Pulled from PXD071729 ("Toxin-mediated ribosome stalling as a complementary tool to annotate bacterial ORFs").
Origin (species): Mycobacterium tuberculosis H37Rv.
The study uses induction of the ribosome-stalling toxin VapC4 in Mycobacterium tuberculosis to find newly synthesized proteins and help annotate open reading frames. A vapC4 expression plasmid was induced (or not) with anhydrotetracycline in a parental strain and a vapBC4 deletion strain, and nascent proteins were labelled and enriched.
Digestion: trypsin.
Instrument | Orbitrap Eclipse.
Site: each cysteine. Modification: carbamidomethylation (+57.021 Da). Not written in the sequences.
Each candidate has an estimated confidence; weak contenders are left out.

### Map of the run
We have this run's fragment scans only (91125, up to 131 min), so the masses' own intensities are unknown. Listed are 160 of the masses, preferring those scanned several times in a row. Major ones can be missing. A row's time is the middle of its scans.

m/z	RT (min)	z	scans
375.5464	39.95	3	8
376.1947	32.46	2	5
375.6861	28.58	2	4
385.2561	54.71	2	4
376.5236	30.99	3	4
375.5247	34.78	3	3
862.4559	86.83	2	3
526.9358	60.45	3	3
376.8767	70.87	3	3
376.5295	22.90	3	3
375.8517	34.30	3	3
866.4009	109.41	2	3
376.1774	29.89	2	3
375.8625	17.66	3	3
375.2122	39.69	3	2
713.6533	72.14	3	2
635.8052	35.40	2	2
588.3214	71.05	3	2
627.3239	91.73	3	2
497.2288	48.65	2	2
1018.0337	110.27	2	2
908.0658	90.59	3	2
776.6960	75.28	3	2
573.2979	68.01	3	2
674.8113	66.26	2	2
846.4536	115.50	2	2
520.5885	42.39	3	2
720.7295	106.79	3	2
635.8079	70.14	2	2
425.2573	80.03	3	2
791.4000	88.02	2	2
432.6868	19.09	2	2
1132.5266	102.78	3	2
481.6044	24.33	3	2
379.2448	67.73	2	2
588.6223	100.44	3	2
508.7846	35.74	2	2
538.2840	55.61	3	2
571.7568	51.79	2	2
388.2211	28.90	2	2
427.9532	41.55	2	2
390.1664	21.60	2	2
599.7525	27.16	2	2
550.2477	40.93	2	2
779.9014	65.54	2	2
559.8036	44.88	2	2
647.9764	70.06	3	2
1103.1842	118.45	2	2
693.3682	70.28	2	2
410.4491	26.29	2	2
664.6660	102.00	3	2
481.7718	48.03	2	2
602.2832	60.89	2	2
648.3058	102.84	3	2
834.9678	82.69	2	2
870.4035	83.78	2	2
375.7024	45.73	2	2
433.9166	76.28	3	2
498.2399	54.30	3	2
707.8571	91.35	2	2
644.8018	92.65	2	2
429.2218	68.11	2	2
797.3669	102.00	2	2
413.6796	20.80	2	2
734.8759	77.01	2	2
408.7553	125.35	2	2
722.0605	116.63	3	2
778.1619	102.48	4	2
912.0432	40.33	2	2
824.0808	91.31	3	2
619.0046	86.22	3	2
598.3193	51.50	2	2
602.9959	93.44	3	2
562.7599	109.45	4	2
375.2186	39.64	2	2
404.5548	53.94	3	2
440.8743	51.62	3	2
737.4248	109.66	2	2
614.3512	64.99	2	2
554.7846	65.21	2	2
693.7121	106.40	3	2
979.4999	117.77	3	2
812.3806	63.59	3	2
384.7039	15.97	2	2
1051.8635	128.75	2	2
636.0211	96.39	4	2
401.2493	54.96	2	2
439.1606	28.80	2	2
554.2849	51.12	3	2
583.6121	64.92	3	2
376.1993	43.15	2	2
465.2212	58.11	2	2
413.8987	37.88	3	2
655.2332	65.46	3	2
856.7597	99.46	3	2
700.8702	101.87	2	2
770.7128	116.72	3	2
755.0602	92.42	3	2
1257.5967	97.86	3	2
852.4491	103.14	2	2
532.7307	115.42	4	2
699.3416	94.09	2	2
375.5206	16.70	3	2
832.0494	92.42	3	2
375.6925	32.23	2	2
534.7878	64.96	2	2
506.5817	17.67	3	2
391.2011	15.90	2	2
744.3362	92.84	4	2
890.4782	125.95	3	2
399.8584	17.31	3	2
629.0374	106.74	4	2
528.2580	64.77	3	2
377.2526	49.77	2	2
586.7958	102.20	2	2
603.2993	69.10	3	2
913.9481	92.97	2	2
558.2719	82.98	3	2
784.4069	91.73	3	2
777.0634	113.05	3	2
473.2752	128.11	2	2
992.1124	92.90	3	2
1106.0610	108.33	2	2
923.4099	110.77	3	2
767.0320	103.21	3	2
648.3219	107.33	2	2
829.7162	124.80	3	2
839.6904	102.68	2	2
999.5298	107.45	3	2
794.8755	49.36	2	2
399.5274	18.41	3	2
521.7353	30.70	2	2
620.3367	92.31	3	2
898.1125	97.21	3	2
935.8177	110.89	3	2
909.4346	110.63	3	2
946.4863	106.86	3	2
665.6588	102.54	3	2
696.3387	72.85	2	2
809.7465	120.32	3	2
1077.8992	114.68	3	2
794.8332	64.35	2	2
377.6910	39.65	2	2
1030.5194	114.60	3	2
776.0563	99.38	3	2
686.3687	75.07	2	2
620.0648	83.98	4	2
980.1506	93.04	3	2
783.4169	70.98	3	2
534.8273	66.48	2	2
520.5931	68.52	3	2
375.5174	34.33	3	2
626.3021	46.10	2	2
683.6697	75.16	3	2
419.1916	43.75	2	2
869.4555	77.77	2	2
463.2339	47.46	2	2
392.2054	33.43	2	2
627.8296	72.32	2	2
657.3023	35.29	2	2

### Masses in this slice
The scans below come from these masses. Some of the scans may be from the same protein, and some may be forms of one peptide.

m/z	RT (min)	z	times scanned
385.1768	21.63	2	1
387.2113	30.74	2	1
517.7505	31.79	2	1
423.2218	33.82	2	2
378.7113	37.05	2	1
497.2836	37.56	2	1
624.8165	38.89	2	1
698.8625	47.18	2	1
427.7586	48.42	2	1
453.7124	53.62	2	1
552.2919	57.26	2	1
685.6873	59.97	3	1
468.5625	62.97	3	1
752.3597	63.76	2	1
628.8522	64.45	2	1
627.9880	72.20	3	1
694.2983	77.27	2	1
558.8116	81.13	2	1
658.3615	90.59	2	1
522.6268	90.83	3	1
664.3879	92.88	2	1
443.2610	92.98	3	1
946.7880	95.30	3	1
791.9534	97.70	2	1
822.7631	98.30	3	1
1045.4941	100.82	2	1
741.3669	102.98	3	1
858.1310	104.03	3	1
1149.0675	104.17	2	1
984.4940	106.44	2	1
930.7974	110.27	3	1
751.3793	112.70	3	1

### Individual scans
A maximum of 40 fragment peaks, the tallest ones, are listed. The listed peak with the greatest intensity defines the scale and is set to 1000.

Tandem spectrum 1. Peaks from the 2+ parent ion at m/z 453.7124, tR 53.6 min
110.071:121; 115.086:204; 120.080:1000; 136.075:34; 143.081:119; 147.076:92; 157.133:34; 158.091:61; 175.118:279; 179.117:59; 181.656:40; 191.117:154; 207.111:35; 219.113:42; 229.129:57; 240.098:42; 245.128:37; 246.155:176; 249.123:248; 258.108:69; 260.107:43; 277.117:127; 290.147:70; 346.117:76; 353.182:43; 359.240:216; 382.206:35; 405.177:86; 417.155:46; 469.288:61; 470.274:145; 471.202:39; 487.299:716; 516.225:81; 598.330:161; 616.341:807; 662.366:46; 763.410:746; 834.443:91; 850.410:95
Peptide: VCGQAMIGA
Conf.: 90%
Protein: 3-oxoacyl-[acyl-carrier-protein] reductase [NADH] (fabG4, I6Y778)
Fragment assignments: 147.076 y_2 | 516.225 b_5 | 260.107 b_2
Probable second peptide in the scan: AAFEQLAR/2 at m/z 453.25, with 143.081 b_2 | 175.118 y_1 | 246.155 y_2 | 359.240 y_3 | 487.299 y_4 | 616.341 y_5 | 763.410 y_6 | 834.443 y_7

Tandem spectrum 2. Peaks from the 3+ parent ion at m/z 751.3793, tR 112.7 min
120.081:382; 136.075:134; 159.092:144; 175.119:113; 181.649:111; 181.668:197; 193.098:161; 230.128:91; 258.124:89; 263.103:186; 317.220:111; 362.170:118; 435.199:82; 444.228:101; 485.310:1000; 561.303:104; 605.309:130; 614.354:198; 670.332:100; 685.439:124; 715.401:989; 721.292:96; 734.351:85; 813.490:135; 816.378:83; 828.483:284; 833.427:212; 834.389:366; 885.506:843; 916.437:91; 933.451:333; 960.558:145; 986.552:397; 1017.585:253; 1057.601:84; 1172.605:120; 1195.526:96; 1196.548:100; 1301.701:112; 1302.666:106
Peptide: WADSFGGLVFDATGITEPAGLK
Conf.: 99%
Protein: 3-oxoacyl-[acyl-carrier-protein] reductase [NADH] (fabG4, I6Y778)
Fragment assignments: 485.310 y_5 | 715.401 y_7 | 885.506 y_9 | 986.552 y_10 | 120.081 immonium F | 834.389 b_8 | 933.451 b_9 | 828.483 y_8 | 614.354 y_6 | 263.103 int(FD) | 159.092 immonium W | 1172.605 y_12 | 362.170 int(VFD) | 317.220 y_3 | 1302.666 y_13-NH3 | 721.292 b_7 | 230.128 a_2 | 258.124 b_2 | 1057.601 y_11 | 816.378 b_8-H2O

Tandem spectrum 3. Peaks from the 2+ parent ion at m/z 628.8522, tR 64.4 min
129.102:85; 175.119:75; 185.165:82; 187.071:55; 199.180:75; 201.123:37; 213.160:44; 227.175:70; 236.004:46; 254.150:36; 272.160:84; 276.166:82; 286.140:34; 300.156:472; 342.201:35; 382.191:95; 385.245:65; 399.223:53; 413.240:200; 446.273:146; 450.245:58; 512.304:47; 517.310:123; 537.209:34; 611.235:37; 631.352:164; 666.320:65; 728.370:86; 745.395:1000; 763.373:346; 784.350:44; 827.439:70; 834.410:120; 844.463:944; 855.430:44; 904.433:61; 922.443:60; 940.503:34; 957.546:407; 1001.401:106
Peptide: ADILVNNAGITR
Conf.: 99%
Protein: 3-oxoacyl-[acyl-carrier-protein] reductase [NADH] (fabG4, I6Y778)
Fragment assignments: 745.395 y_7 | 844.463 y_8 | 300.156 b_3 | 957.546 y_9 | 413.240 b_4 | 631.352 y_6 | 446.273 y_4 | 517.310 y_5 | 728.370 y_7-NH3 | 272.160 a_3 | 276.166 y_2 | 185.165 int(LV-CO) | 175.119 y_1 | 199.180 int(IL-CO) | 827.439 y_8-NH3 | 227.175 int(IL) | 385.245 a_4 | 187.071 b_2 | 512.304 b_5 | 213.160 int(LV) | 342.201 int(DIL)
Probable second peptide in the scan: EPAKPICGSIAPTDQFR/3 at m/z 629.65, with 450.245 y_3 | 666.320 y_5 | 763.373 y_6 | 834.410 y_7

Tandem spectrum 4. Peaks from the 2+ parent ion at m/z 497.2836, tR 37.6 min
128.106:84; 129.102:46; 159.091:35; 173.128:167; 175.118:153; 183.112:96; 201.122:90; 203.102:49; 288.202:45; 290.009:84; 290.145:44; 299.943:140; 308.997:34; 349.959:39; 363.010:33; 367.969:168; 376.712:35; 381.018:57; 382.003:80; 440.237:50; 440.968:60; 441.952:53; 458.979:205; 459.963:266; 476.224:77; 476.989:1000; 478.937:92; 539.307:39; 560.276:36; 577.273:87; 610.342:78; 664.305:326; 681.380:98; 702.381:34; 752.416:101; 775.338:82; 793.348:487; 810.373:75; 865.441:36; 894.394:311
Peptide: AGIAAAVHAGR
Conf.: 90%
Protein: Purine nucleoside phosphorylase Rv2149c (Rv2149c, P9WKD5)
Fragment assignments: 175.118 y_1 | 752.416 y_8 | 681.380 y_7 | 610.342 y_6 | 440.237 y_4 | 539.307 y_5 | 376.712 y_8(2+)
Probable second peptide in the scan: VTESTWDR/2 at m/z 497.24, with 201.122 b_2 | 290.145 y_2 | 476.224 y_3 | 577.273 y_4 | 664.305 y_5 | 793.348 y_6 | 894.394 y_7

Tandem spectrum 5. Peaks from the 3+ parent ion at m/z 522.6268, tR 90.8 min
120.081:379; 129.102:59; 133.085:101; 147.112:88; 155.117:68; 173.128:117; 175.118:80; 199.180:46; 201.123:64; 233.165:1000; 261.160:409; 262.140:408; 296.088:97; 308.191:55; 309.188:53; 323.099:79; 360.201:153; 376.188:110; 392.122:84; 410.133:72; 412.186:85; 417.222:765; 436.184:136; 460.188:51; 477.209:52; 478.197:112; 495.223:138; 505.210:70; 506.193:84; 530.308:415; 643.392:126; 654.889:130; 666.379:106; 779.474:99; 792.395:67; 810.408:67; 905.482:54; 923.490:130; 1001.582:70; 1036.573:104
Peptide: AGEPPLTGSLLIGGAGR
Conf.: 99%
Protein: 3-oxoacyl-[acyl-carrier-protein] reductase [NADH] (fabG4, I6Y778)
Fragment assignments: 417.222 y_5 | 530.308 y_6 | 360.201 y_4 | 654.889 y_14(2+) | 923.490 b_10 | 643.392 y_7 | 1036.573 b_11 | 175.118 y_1 | 1001.582 y_11 | 810.408 b_9 | 792.395 b_9-H2O | 905.482 b_10-H2O

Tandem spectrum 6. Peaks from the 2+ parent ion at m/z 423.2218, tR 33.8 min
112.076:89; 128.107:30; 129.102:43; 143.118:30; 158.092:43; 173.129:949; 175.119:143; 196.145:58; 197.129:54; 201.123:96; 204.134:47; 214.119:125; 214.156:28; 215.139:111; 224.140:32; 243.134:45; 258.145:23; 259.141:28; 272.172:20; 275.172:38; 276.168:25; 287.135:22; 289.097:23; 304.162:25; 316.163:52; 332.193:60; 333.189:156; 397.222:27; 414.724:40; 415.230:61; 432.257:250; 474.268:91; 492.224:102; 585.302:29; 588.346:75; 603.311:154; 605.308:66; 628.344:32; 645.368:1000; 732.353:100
Peptide: LEEGIER
Conf.: 99%
Protein: Enolase (eno, P9WNL1)
Fragment assignments: 603.311 y_5 | 175.119 y_1 | 215.139 a_2 | 732.353 y_6 | 474.268 y_4 | 243.134 b_2 | 158.092 y_1-NH3 | 585.302 y_5-H2O | 304.162 y_2 | 287.135 y_2-NH3
Probable second peptide in the scan: QLICGAGK/2 at m/z 423.73, with 204.134 y_2 | 275.172 y_3 | 332.193 y_4 | 492.224 y_5 | 605.308 y_6

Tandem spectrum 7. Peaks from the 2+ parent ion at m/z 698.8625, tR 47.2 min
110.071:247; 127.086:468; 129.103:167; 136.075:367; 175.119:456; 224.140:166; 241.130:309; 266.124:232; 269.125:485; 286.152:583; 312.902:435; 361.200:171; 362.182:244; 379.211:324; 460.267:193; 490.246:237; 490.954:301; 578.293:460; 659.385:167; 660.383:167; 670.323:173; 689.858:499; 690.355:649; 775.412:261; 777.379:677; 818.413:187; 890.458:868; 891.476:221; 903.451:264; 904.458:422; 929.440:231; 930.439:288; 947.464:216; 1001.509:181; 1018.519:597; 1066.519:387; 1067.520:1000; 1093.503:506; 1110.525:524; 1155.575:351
Peptide: QLHQLGLESSER
Conf.: 90%
Protein: Conserved protein (Rv0047c, P71704)
Fragment assignments: 890.458 y_8 | 777.379 y_7 | 690.355 precursor-NH3(2+) | 1018.519 y_9 | 286.152 y_2-H2O | 689.858 precursor-H2O(2+) | 578.293 y_10(2+) | 175.119 y_1 | 1155.575 y_10 | 379.211 b_3 | 110.071 immonium H | 362.182 b_3-NH3 | 490.246 b_4-NH3 | 266.124 int(HQ) | 361.200 b_3-H2O | 224.140 b_2-H2O

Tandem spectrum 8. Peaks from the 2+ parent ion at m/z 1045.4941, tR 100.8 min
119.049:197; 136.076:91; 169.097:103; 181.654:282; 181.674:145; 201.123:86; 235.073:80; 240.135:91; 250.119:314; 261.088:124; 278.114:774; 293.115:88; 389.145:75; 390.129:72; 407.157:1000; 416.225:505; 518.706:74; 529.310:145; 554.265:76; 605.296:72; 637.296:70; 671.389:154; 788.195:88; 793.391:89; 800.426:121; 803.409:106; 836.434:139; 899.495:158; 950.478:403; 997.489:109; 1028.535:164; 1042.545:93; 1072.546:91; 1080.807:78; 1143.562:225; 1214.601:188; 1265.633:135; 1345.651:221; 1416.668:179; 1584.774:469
Peptide: NYEVPAAMADEVEAALPGSR
Conf.: 99%
Protein: Purine nucleoside phosphorylase Rv2149c (Rv2149c, P9WKD5)
Fragment assignments: 407.157 b_3 | 278.114 b_2 | 416.225 y_4 | 1584.774 y_16 | 250.119 a_2 | 1143.562 y_11 | 1345.651 y_13 | 1214.601 y_12 | 1416.668 y_14 | 1028.535 y_10 | 899.495 y_9 | 671.389 y_7 | 529.310 y_5 | 261.088 b_2-NH3 | 800.426 y_8 | 169.097 int(PA) | 136.076 immonium Y | 240.135 int(PAA) | 293.115 int(YE) | 389.145 b_3-H2O | 390.129 b_3-NH3

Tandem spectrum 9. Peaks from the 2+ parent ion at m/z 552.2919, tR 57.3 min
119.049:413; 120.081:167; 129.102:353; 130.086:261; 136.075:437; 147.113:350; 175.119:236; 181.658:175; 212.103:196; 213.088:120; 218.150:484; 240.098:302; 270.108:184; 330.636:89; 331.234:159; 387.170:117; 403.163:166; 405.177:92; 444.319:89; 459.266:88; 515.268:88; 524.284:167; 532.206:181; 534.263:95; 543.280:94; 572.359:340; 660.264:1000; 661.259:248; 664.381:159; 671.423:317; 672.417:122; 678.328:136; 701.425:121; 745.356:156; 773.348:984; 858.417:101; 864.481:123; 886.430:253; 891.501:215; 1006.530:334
Peptide: (+42.01)-LCSAADLALK
Conf.: 50%
Protein: Uncharacterized protein (ERS007657_02819, A0A654U3D4), if the peptide is right
Fragment assignments: 660.264 b_6 | 773.348 b_7 | 129.102 y_1-H2O | 147.113 y_1 | 130.086 y_1-NH3 | 403.163 b_3 | 331.234 y_3 | 745.356 a_7 | 701.425 y_7 | 543.280 precursor-H2O(2+) | 444.319 y_4

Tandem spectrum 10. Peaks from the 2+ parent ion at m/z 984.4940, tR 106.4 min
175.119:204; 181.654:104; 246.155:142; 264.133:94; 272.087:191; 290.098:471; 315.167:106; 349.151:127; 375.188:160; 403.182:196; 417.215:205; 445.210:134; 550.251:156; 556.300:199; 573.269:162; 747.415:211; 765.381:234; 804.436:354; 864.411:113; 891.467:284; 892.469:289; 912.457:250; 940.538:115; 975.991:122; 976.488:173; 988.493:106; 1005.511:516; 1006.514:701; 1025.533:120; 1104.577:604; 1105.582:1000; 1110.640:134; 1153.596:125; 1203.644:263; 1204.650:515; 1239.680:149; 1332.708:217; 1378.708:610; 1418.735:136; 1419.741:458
Peptide: SSDLFSQVVNSGPGSFLAR
Conf.: 99%
Protein: 3-oxoacyl-[acyl-carrier-protein] reductase [NADH] (fabG4, I6Y778)
Fragment assignments: 1104.577 y_11 | 1005.511 y_10 | 290.098 b_3 | 804.436 y_8 | 892.469 y_9 13C | 891.467 y_9 | 1203.644 y_12 | 747.415 y_7 | 175.119 y_1 | 403.182 b_4 | 272.087 b_3-H2O | 375.188 a_4 | 550.251 b_5 | 246.155 y_2 | 1418.735 y_14 | 864.411 b_8 | 988.493 y_10-NH3 | 315.167 int(SQV)
Probable second peptide in the scan: QYGIEPQQLFGYLQER/2 at m/z 984.99, with 349.151 b_3 | 912.457 y_7 | 1153.596 y_9 | 1378.708 y_11

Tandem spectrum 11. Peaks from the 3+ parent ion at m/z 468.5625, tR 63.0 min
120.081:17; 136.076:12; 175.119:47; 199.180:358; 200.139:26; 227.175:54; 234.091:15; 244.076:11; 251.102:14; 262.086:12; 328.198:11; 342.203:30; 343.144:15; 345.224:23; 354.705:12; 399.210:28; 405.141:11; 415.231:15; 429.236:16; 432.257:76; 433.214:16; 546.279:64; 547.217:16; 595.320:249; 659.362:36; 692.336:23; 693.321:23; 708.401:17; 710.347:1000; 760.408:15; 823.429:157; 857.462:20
Peptide: CTVADPTLFSHR
Conf.: 90%
Protein: Purine nucleoside phosphorylase Rv2149c (Rv2149c, P9WKD5)
Fragment assignments: 546.279 y_4 | 175.119 y_1 | 659.362 y_5 | 399.210 y_3 | 857.462 y_7 | 120.081 immonium F | 429.236 y_7(2+) | 547.217 b_5 | 760.408 y_6 | 234.091 a_2 | 343.144 b_3-H2O | 262.086 b_2 | 244.076 b_2-H2O
Probable second peptide in the scan: LIDYSGLR/2 at m/z 468.76, with 227.175 b_2 | 342.203 b_3 | 345.224 y_3 | 432.257 y_4 | 595.320 y_5 | 710.347 y_6 | 823.429 y_7

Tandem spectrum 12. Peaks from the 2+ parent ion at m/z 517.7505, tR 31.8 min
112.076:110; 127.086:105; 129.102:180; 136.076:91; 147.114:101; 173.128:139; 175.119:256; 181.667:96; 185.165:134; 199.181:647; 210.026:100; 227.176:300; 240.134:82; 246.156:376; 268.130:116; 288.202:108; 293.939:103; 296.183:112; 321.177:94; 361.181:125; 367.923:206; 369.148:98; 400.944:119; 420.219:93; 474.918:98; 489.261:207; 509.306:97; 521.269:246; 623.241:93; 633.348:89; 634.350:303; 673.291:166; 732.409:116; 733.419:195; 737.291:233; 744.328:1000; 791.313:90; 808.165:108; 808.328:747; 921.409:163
Peptide: LLANM(+15.99)DDAR
Conf.: 99%
Protein: 3-oxoacyl-[acyl-carrier-protein] reductase [NADH] (fabG4, I6Y778)
Fragment assignments: 744.328 y_7-CH4SO | 808.328 y_7 | 199.181 a_2 | 246.156 y_2 | 227.176 b_2 | 175.119 y_1 | 737.291 y_6 | 673.291 y_6-CH4SO | 921.409 y_8 | 361.181 y_3 | 369.148 y_6(2+) | 623.241 y_5

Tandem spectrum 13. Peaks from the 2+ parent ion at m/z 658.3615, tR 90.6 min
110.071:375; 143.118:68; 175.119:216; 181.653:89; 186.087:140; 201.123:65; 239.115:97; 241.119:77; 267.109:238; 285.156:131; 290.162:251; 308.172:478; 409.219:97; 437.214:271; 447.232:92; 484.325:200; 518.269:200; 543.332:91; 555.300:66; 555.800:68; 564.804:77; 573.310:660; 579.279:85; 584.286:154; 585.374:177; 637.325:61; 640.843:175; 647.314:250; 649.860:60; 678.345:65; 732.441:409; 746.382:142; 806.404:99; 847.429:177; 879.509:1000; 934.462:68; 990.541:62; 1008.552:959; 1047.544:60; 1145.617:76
Peptide: GLHEFFTPVLR
Conf.: 99%
Protein: 3-oxoacyl-[acyl-carrier-protein] reductase [NADH] (fabG4, I6Y778)
Fragment assignments: 879.509 y_7 | 1008.552 y_8 | 573.310 y_9(2+) | 308.172 b_3 | 732.441 y_6 | 110.071 immonium H | 437.214 b_4 | 290.162 b_3-H2O | 267.109 int(HE) | 175.119 y_1 | 484.325 y_4 | 585.374 y_5 | 584.286 b_5 | 239.115 int(HE-CO) | 409.219 a_4 | 1145.617 y_9 | 143.118 a_2 | 990.541 y_8-H2O
Probable second peptide in the scan: ANVIDVSPESLTVEATGNR/3 at m/z 658.00, with 186.087 b_2 | 285.156 b_3 | 447.232 y_4 | 518.269 y_5 | 647.314 y_6 | 746.382 y_7 | 847.429 y_8 | 1047.544 y_10

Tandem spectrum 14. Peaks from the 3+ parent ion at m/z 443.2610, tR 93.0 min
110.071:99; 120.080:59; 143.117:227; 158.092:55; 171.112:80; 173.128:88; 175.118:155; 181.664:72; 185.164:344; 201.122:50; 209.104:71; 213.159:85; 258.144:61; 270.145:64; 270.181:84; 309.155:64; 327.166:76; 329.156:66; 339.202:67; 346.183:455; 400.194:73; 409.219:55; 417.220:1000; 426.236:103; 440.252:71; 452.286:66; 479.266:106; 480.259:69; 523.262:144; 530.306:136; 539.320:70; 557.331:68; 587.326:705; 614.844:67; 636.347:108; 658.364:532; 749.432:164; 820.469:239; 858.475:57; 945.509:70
Peptide: VIGLSSIAGIAGNR
Conf.: 99%
Protein: 3-oxoacyl-[acyl-carrier-protein] reductase [NADH] (fabG4, I6Y778)
Fragment assignments: 417.220 y_4 | 587.326 y_6 | 658.364 y_7 | 346.183 y_3 | 185.164 a_2 | 143.117 int(IG-CO) | 175.118 y_1 | 530.306 y_5 | 173.128 int(LS-CO) | 213.159 b_2 | 270.181 b_3 | 171.112 int(IG) | 400.194 y_4-NH3 | 539.320 b_6-H2O | 945.509 y_10 | 557.331 b_6 | 614.844 y_13(2+) | 329.156 y_3-NH3 | 452.286 b_5-H2O | 258.144 int(GLS) | 858.475 y_9 | 158.092 y_1-NH3 | 201.122 int(LS)

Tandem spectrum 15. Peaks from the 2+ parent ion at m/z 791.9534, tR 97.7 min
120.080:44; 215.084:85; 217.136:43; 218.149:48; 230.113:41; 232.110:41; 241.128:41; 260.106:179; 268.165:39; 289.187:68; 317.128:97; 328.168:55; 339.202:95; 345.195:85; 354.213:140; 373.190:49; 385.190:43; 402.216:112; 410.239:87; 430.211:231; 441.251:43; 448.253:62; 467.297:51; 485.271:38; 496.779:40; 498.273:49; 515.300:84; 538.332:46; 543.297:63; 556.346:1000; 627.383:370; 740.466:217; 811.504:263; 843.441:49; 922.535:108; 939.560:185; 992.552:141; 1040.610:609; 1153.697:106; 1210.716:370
Peptide: AGMIGITQALAPGLAAK
Conf.: 99%
Protein: 3-oxoacyl-[acyl-carrier-protein] reductase [NADH] (fabG4, I6Y778)
Fragment assignments: 556.346 y_6 | 1040.610 y_11 | 627.383 y_7 | 1210.716 y_13 | 811.504 y_9 | 430.211 b_5 | 740.466 y_8 | 939.560 y_10 | 260.106 b_3 | 402.216 a_5 | 922.535 y_10-NH3 | 1153.697 y_12 | 339.202 int(LAPG) | 410.239 int(PGLAA) | 345.195 a_4 | 515.300 a_6 | 289.187 y_3 | 543.297 b_6 | 373.190 b_4 | 843.441 b_9 | 218.149 y_2 | 232.110 a_3 | 230.113 int(TQ) | 268.165 int(PGL)

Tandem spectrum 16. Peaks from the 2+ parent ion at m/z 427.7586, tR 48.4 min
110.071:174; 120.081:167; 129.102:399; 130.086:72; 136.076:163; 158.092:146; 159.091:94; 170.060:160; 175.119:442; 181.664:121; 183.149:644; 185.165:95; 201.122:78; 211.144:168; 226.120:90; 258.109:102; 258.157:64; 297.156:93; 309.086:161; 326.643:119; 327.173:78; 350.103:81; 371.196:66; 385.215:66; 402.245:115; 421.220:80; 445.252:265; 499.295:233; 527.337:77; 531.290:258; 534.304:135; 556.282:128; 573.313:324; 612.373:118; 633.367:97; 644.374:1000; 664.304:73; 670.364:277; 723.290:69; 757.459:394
Peptide: PIIEQVR
Conf.: 99%
Protein: Enolase (eno, P9WNL1)
Fragment assignments: 644.374 y_5 | 183.149 a_2 | 175.119 y_1 | 757.459 y_6 | 531.290 y_4 | 211.144 b_2 | 158.092 y_1-NH3 | 402.245 y_3 | 258.109 int(EQ)
Probable second peptide in the scan: KLDAALPQAQAR/3 at m/z 427.91, with 445.252 y_4 | 573.313 y_5 | 612.373 b_6 | 670.364 y_6

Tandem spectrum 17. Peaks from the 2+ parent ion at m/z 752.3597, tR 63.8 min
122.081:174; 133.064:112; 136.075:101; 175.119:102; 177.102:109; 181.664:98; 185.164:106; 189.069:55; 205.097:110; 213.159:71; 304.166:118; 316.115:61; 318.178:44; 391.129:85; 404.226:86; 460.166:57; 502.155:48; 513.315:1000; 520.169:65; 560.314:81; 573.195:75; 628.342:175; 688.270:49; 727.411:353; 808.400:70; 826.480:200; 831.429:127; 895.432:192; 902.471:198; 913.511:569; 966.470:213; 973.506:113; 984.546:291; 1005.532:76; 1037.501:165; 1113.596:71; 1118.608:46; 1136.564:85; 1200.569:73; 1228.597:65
Peptide: MGSDEASVVDPQLR
Conf.: 99%
Protein: Uncharacterized GMC-type oxidoreductase Rv1279 (Rv1279, P9WMV5)
Fragment assignments: 513.315 y_4 | 913.511 y_8 | 727.411 y_6 | 984.546 y_9 | 826.480 y_7 | 628.342 y_5 | 175.119 y_1 | 391.129 b_4 | 573.195 b_6-H2O | 1113.596 y_10 | 520.169 b_5 | 316.115 int(DEA) | 189.069 b_2 | 502.155 b_5-H2O

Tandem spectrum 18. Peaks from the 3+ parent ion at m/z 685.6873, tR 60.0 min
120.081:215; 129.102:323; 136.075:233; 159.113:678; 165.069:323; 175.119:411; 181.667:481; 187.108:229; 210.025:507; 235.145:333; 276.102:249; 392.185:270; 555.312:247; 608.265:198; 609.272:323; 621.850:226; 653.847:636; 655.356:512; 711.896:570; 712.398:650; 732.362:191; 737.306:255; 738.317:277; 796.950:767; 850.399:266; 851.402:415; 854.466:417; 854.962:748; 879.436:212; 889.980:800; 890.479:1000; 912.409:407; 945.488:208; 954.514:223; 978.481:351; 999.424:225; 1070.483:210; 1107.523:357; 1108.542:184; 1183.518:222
Peptide: M(+15.99)QADGLIAENAAPAGTPVRR as its M+1 isotope
Conf.: 90%
Protein: Conserved protein (Rv0047c, P71704)
Fragment assignments: 890.479 y_18(2+) 13C | 889.980 y_18(2+) | 796.950 y_16(2+) | 854.962 y_17(2+) 13C | 712.398 y_14(2+) 13C | 711.896 y_14(2+) | 655.356 y_13(2+) | 854.466 y_17(2+) | 175.119 y_1 | 276.102 b_2 | 555.312 y_11(2+) | 945.488 y_19-NH3(2+)

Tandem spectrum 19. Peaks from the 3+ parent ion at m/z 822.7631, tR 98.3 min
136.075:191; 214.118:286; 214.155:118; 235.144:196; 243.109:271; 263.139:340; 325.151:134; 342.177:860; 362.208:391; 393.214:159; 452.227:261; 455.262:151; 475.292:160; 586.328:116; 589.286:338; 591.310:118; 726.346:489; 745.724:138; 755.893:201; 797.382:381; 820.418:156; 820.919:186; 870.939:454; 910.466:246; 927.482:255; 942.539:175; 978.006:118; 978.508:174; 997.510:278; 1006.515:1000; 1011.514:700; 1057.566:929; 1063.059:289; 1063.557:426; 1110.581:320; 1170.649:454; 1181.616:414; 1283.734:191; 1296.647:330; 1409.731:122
Peptide: VNQIGTLTETLDAVTLAHHGGYR
Conf.: 99%
Protein: Enolase (eno, P9WNL1)
Fragment assignments: 1006.515 y_19(2+) | 342.177 b_3 | 1011.514 y_9 | 726.346 y_6 | 870.939 y_16(2+) | 1170.649 b_11 | 1063.557 y_20(2+) 13C | 1181.616 y_11 | 797.382 y_7 | 589.286 y_5 | 1296.647 y_12 | 1110.581 y_10 | 1063.059 y_20(2+) | 214.118 b_2 | 997.510 y_19-H2O(2+) | 243.109 int(NQ) | 452.227 y_4 | 927.482 y_17(2+) | 910.466 y_8 | 755.893 y_14(2+) | 136.075 immonium Y | 820.919 y_15(2+) 13C | 978.508 y_18(2+) 13C | 820.418 y_15(2+) | 455.262 b_4 | 325.151 b_3-NH3 | 1409.731 y_13 | 978.006 y_18(2+) | 591.310 y_11(2+)

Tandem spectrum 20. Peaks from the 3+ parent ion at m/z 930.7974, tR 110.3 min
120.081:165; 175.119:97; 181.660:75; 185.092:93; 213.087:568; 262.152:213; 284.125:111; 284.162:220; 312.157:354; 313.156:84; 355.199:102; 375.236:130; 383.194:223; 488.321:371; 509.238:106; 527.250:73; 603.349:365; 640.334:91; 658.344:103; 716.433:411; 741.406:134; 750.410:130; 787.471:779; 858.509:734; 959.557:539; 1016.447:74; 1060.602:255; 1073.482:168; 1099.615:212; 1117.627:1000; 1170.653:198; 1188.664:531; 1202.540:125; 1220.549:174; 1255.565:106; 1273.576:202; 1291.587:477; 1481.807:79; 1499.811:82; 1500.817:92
Peptide: EGLSTGLGDEGGFAPDVAGTTAALDLISR
Conf.: 99%
Protein: Enolase (eno, P9WNL1)
Fragment assignments: 1117.627 y_11 | 787.471 y_7 | 858.509 y_8 | 213.087 int(PD) | 959.557 y_9 | 1188.664 y_12 | 1291.587 b_14 | 716.433 y_6 | 488.321 y_4 | 603.349 y_5 | 312.157 int(PDV) | 1060.602 y_10 | 383.194 int(APDV) | 262.152 y_2 | 1099.615 y_11-H2O | 1273.576 b_14-H2O | 1170.653 y_12-H2O | 1220.549 b_13 | 1073.482 b_12 | 120.081 immonium F | 741.406 y_15-H2O(2+) | 375.236 y_3 | 750.410 y_15(2+) | 1202.540 b_13-H2O | 284.125 int(APD) | 658.344 b_7 | 175.119 y_1 | 185.092 int(PD-CO) | 1500.817 y_15 13C | 640.334 b_7-H2O | 1499.811 y_15 | 1481.807 y_15-H2O | 527.250 b_6-H2O

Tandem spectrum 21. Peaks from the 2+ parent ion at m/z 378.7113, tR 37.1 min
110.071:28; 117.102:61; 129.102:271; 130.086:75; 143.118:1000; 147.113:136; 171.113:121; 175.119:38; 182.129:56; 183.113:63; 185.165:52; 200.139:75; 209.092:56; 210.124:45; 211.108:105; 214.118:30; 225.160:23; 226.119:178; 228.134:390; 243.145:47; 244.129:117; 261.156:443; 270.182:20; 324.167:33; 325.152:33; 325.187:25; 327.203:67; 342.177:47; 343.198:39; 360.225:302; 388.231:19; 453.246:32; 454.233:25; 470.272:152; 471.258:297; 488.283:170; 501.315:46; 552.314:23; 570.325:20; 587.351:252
Peptide: PAGVWAR
Conf.: 85%
Protein: Probable transcriptional regulatory protein (Rv1358, Q11028)
Fragment assignments: 226.119 b_3 | 175.119 y_1 | 325.187 b_4
Probable second peptide in the scan: GLVQVNK/2 at m/z 379.23, with 147.113 y_1 | 171.113 b_2 | 261.156 y_2 | 270.182 b_3 | 360.225 y_3 | 488.283 y_4 | 587.351 y_5

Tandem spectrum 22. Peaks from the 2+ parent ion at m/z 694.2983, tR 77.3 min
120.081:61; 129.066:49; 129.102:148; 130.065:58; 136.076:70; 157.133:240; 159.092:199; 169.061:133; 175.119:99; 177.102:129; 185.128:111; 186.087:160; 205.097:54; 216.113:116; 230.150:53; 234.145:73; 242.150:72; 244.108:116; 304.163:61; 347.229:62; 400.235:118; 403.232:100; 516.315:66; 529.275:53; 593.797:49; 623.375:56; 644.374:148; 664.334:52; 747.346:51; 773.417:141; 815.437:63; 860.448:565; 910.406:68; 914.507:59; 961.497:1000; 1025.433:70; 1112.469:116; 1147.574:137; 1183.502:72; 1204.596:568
Peptide: GFASDYDEWAAR
Conf.: 99%
Protein: Uncharacterized GMC-type oxidoreductase Rv1279 (Rv1279, P9WMV5)
Fragment assignments: 159.092 immonium W | 177.102 a_2 | 1112.469 y_9 | 175.119 y_1 | 1183.502 y_10 | 136.076 immonium Y | 1025.433 y_8 | 910.406 y_7 | 120.081 immonium F | 205.097 b_2 | 747.346 y_6
Probable second peptide in the scan: ALGWTSEQIVER/2 at m/z 694.86, with 185.128 b_2 | 242.150 b_3 | 304.163 y_2 | 403.232 y_3 | 516.315 y_4 | 529.275 b_5 | 644.374 y_5 | 773.417 y_6 | 860.448 y_7 | 961.497 y_8 | 1147.574 y_9 | 1204.596 y_10

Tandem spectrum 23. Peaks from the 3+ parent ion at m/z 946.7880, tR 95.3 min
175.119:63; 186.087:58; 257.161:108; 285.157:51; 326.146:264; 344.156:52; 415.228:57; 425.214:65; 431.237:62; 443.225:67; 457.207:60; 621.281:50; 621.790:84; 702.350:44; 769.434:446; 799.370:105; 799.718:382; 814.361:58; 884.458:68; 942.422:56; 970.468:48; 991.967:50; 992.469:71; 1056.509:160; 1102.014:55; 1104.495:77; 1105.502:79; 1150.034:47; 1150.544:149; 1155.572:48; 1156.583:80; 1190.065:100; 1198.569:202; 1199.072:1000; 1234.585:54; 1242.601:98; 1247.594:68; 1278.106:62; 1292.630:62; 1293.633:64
Peptide: AGGVSAPPFDTFNLGDHVGDDPAAVAANR
Conf.: 90%
Protein: Purine nucleoside phosphorylase Rv2149c (Rv2149c, P9WKD5)
Fragment assignments: 769.434 y_8 | 1198.569 y_23(2+) | 1056.509 y_11 | 257.161 a_4 | 1190.065 y_23-NH3(2+) | 884.458 y_9 | 443.225 b_6 | 425.214 b_6-H2O | 1293.633 y_13 13C | 175.119 y_1 | 431.237 y_4 | 1292.630 y_13 | 457.207 int(PPFD) | 186.087 b_3 | 415.228 a_6 | 285.157 b_4 | 1155.572 y_12 | 970.468 y_19(2+) | 1150.034 y_22(2+)

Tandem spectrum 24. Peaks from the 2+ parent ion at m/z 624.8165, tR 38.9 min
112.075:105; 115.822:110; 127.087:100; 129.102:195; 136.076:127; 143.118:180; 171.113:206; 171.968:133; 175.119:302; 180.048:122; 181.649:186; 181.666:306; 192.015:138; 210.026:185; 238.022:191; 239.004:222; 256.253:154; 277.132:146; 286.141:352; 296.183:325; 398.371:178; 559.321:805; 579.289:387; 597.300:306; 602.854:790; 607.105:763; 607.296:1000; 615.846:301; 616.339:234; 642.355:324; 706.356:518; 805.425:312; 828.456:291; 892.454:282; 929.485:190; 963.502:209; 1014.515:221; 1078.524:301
Peptide: VADASVM(+15.99)PSTVR
Conf.: 99%
Protein: Uncharacterized GMC-type oxidoreductase Rv1279 (Rv1279, P9WMV5)
Fragment assignments: 559.321 y_5 | 706.356 y_6 | 286.141 b_3 | 642.355 y_6-CH4SO | 805.425 y_7 | 175.119 y_1 | 1078.524 y_10 | 828.456 y_8-CH4SO | 892.454 y_8 | 963.502 y_9 | 171.113 b_2 | 143.118 a_2

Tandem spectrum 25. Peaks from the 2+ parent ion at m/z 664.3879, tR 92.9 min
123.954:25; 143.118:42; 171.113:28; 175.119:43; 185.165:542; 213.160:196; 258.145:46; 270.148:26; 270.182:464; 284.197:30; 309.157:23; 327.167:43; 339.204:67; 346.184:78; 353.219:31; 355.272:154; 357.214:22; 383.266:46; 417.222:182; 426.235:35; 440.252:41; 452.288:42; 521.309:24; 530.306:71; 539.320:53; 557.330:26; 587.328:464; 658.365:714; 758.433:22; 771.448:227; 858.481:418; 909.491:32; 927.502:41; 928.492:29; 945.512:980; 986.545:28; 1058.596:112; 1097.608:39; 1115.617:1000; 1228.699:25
Same neutral mass as scan 14, at another charge and at about the same time. Recurring here: scan 14's y_1, y_3, y_4, y_5, y_6, y_7, y_9 and y_10.
Peptide: VIGLSSIAGIAGNR
Conf.: 99%
Protein: 3-oxoacyl-[acyl-carrier-protein] reductase [NADH] (fabG4, I6Y778)
Fragment assignments: 1115.617 y_12 | 945.512 y_10 | 658.365 y_7 | 185.165 a_2 | 270.182 b_3 | 587.328 y_6 | 858.481 y_9 | 771.448 y_8 | 213.160 b_2 | 417.222 y_4 | 355.272 a_4 | 1058.596 y_11 | 346.184 y_3 | 530.306 y_5 | 539.320 b_6-H2O | 383.266 b_4 | 258.145 int(GLS) | 175.119 y_1 | 143.118 int(IG-CO) | 452.288 b_5-H2O | 927.502 y_10-H2O | 1097.608 y_12-H2O | 284.197 int(IGL) | 928.492 y_10-NH3 | 171.113 int(IG) | 557.330 b_6 | 1228.699 y_13

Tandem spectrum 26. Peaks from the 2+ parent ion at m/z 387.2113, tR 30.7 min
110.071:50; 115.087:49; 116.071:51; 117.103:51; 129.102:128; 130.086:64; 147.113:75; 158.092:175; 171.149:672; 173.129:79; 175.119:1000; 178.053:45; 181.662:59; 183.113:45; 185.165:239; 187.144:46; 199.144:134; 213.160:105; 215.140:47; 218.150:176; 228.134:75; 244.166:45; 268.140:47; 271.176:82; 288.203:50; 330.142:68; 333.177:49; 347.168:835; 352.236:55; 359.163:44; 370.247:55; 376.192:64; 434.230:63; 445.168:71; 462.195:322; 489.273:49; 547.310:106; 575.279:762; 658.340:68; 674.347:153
Peptide: VVIDGDR
Conf.: 99%
Protein: Uncharacterized GMC-type oxidoreductase Rv1279 (Rv1279, P9WMV5)
Fragment assignments: 175.119 y_1 | 347.168 y_3 | 575.279 y_5 | 171.149 a_2 | 462.195 y_4 | 185.165 int(VI-CO) | 158.092 y_1-NH3 | 674.347 y_6 | 199.144 b_2 | 213.160 int(VI) | 445.168 y_4-NH3 | 330.142 y_3-NH3

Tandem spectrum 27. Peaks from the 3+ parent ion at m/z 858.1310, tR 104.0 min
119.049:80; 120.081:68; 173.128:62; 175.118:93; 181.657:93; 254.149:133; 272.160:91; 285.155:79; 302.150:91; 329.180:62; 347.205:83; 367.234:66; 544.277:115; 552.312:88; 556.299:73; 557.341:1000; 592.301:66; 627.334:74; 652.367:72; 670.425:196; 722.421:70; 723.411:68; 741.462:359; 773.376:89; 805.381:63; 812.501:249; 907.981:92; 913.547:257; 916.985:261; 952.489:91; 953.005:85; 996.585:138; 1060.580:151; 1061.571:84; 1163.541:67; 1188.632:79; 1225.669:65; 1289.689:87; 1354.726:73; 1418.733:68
Peptide: GITINAVAPGFIETQM(+15.99)TAAIPLATR
Conf.: 99%
Protein: 3-oxoacyl-[acyl-carrier-protein] reductase [NADH] (fabG4, I6Y778)
Fragment assignments: 557.341 y_5 | 741.462 y_7 | 916.985 y_17(2+) | 913.547 y_9 | 812.501 y_8 | 670.425 y_6 | 1060.580 y_10 | 996.585 y_10-CH4SO | 254.149 b_3-H2O | 544.277 int(PGFIE) | 175.118 y_1 | 907.981 y_17-H2O(2+) | 952.489 y_18(2+) | 272.160 b_3 | 302.150 int(PGF) | 552.312 b_6-H2O | 1289.689 y_12 | 347.205 y_3 | 1188.632 y_11 | 285.155 int(NAV) | 1354.726 y_13-CH4SO | 652.367 b_7-NH3 | 722.421 b_8-H2O | 723.411 b_8-NH3 | 1418.733 y_13 | 120.081 immonium F | 367.234 b_4-H2O | 329.180 int(TIN)

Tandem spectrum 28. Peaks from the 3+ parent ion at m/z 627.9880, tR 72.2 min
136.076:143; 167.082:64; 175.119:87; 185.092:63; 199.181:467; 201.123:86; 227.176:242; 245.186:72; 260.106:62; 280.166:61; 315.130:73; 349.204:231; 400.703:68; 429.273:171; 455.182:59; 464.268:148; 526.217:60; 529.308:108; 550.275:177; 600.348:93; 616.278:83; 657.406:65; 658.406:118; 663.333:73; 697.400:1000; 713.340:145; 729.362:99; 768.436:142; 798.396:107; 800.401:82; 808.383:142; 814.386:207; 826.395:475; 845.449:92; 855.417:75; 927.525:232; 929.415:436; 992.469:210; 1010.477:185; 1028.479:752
Peptide: MQADGLIAENAAPAGTPVR
Conf.: 99%
Protein: Conserved protein (Rv0047c, P71704)
Fragment assignments: 697.400 y_7 | 349.204 y_7(2+) | 768.436 y_8 | 529.308 y_5 | 729.362 b_7 | 600.348 y_6 | 175.119 y_1 | 616.278 b_6 | 800.401 b_8 | 315.130 int(QAD) | 260.106 b_2

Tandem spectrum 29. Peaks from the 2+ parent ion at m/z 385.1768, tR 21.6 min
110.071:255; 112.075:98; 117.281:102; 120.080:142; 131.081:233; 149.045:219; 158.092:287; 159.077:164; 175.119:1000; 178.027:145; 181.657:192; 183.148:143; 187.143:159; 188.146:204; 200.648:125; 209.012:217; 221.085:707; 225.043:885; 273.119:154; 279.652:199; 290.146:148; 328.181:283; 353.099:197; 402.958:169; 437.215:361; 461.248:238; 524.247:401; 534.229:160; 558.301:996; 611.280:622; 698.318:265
Peptide: ASSSFDR
Conf.: 99%
Protein: Conserved protein (Rv0047c, P71704)
Fragment assignments: 175.119 y_1 | 611.280 y_5 | 524.247 y_4 | 437.215 y_3 | 158.092 y_1-NH3 | 698.318 y_6 | 131.081 a_2 | 159.077 b_2 | 273.119 y_2-NH3 | 290.146 y_2 | 120.080 immonium F

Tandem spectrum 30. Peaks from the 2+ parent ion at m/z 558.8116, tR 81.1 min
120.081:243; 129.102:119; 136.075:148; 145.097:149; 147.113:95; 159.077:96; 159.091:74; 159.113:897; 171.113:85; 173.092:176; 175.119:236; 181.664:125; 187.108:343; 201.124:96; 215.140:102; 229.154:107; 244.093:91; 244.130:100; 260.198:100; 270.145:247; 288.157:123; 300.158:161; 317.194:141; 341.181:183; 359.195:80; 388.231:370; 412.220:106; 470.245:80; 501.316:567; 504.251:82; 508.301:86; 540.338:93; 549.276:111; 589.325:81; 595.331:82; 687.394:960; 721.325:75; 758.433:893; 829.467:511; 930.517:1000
Peptide: SVTAAWLAAAR
Conf.: 99%
Protein: Uncharacterized GMC-type oxidoreductase Rv1279 (Rv1279, P9WMV5)
Fragment assignments: 930.517 y_9 | 687.394 y_6 | 159.113 a_2 | 758.433 y_7 | 501.316 y_5 | 829.467 y_8 | 388.231 y_4 | 187.108 b_2 | 270.145 b_3-H2O | 175.119 y_1 | 341.181 b_4-H2O | 173.092 int(TA) | 145.097 int(TA-CO) | 317.194 y_3 | 288.157 b_3 | 412.220 b_5-H2O | 244.130 int(TAA) | 201.124 int(VT) | 359.195 b_4 | 159.091 immonium W

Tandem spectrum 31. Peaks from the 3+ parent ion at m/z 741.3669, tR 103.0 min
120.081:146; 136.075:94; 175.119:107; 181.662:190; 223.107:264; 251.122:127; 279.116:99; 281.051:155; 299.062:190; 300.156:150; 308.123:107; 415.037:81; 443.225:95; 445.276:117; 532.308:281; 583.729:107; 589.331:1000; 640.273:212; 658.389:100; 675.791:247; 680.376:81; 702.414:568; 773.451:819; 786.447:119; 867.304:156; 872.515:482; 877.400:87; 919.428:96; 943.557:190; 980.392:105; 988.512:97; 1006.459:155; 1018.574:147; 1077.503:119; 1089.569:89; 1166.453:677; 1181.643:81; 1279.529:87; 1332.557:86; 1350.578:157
Peptide: SGETEDTM(+15.99)IADLAVAIGSGQIK
Conf.: 90%
Protein: Enolase (eno, P9WNL1)
Fragment assignments: 589.331 y_6 | 773.451 y_8 | 1166.453 b_11 | 702.414 y_7 | 872.515 y_9 | 532.308 y_5 | 943.557 y_10 | 1350.578 b_13 | 867.304 b_8 | 300.156 int(IAD) | 445.276 y_4 | 980.392 b_9 | 1279.529 b_12 | 1332.557 b_13-H2O

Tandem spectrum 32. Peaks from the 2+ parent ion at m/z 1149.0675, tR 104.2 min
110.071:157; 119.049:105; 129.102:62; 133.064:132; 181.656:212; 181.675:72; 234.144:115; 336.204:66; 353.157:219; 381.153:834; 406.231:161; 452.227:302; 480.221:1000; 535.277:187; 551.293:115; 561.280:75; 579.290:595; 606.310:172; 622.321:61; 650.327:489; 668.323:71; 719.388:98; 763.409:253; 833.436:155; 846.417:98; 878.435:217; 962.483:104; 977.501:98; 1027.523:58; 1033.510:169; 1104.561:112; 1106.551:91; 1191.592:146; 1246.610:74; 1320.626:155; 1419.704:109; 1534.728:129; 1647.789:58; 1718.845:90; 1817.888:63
Peptide: DGAHVVAIDVESAAENLAETASK
Conf.: 99%
Protein: 3-oxoacyl-[acyl-carrier-protein] reductase [NADH] (fabG4, I6Y778)
Fragment assignments: 480.221 b_5 | 381.153 b_4 | 579.290 b_6 | 650.327 b_7 | 452.227 a_5 | 763.409 b_8 | 353.157 a_4 | 878.435 b_9 | 535.277 y_5 | 606.310 y_6 | 1033.510 y_10 | 406.231 y_4 | 110.071 immonium H | 1320.626 y_13 | 833.436 y_8 | 1191.592 y_12 | 1534.728 y_15 | 234.144 y_2 | 551.293 a_6 | 1104.561 y_11 | 1419.704 y_14 | 962.483 y_9 | 719.388 y_7 | 977.501 b_10 | 846.417 b_17(2+) | 1106.551 b_11 | 1718.845 y_17 | 561.280 b_6-H2O | 1246.610 b_13-H2O | 668.323 b_14(2+) | 336.204 int(HVV) | 1817.888 y_18 | 129.102 y_1-H2O | 1647.789 y_16 | 1027.523 y_20(2+)

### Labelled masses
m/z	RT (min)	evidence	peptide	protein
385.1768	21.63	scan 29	ASSSFDR	Conserved protein (P71704)
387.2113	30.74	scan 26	VVIDGDR	Rv1279
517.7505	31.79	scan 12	LLANM(+15.99)DDAR	fabG4
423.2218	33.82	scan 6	LEEGIER	eno
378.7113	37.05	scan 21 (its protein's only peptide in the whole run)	PAGVWAR	Probable transcriptional regulatory protein (Q11028) (rests on one peptide)
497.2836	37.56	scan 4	AGIAAAVHAGR	Rv2149c
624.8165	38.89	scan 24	VADASVM(+15.99)PSTVR	Rv1279
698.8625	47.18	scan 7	QLHQLGLESSER	Conserved protein (P71704)
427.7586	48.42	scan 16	PIIEQVR	eno
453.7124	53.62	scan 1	VCGQAMIGA	fabG4
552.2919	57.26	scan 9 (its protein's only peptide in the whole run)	(+42.01)-LCSAADLALK (uncertain)	Uncharacterized protein (A0A654U3D4), if the peptide is right (rests on one peptide)
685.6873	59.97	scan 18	M(+15.99)QADGLIAENAAPAGTPVRR as its M+1 isotope	Conserved protein (P71704)
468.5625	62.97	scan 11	CTVADPTLFSHR	Rv2149c
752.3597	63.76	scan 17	MGSDEASVVDPQLR	Rv1279
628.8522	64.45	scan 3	ADILVNNAGITR	fabG4
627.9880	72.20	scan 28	MQADGLIAENAAPAGTPVR	Conserved protein (P71704)
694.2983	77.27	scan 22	GFASDYDEWAAR	Rv1279
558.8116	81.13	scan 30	SVTAAWLAAAR	Rv1279
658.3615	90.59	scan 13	GLHEFFTPVLR	fabG4
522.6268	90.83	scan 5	AGEPPLTGSLLIGGAGR	fabG4
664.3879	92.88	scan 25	VIGLSSIAGIAGNR	fabG4
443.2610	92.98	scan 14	VIGLSSIAGIAGNR	fabG4
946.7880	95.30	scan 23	AGGVSAPPFDTFNLGDHVGDDPAAVAANR	Rv2149c
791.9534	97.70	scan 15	AGMIGITQALAPGLAAK	fabG4
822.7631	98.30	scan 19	VNQIGTLTETLDAVTLAHHGGYR	eno
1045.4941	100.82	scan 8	NYEVPAAMADEVEAALPGSR	Rv2149c
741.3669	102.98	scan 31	SGETEDTM(+15.99)IADLAVAIGSGQIK	eno
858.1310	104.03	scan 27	GITINAVAPGFIETQM(+15.99)TAAIPLATR	fabG4
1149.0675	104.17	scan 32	DGAHVVAIDVESAAENLAETASK	fabG4
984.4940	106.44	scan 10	SSDLFSQVVNSGPGSFLAR	fabG4
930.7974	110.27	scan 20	EGLSTGLGDEGGFAPDVAGTTAALDLISR	eno
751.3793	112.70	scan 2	WADSFGGLVFDATGITEPAGLK	fabG4

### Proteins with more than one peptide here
- Scans 1, 2, 3, 5, 10, 12, 13, 14, 15, 25, 27 and 32: 11 peptides of 3-oxoacyl-[acyl-carrier-protein] reductase [NADH] (fabG4, I6Y778). These scans cover residues 6-24, 39-55, 79-111, 236-258, 289-300, 303-311, 342-355, 365-406 and 446-454 of its 454 residues.
- Scans 4, 8, 11 and 23: 4 peptides of Purine nucleoside phosphorylase Rv2149c (Rv2149c, P9WKD5). These scans cover residues 28-56, 124-134, 171-190 and 224-235 of its 250 residues.
- Scans 6, 16, 19, 20 and 31: 5 peptides of Enolase (eno, P9WNL1). These scans cover residues 2-8, 195-223, 320-326, 336-358 and 365-386 of its 429 residues.
- Scans 7, 18, 28 and 29: 4 peptides of Conserved protein (Rv0047c, P71704). These scans cover residues 46-65, 137-143 and 147-158 of its 180 residues.
- Scans 17, 22, 24, 26 and 30: 5 peptides of Uncharacterized GMC-type oxidoreductase Rv1279 (Rv1279, P9WMV5). These scans cover residues 98-109, 157-167, 224-230, 475-488 and 497-508 of its 528 residues.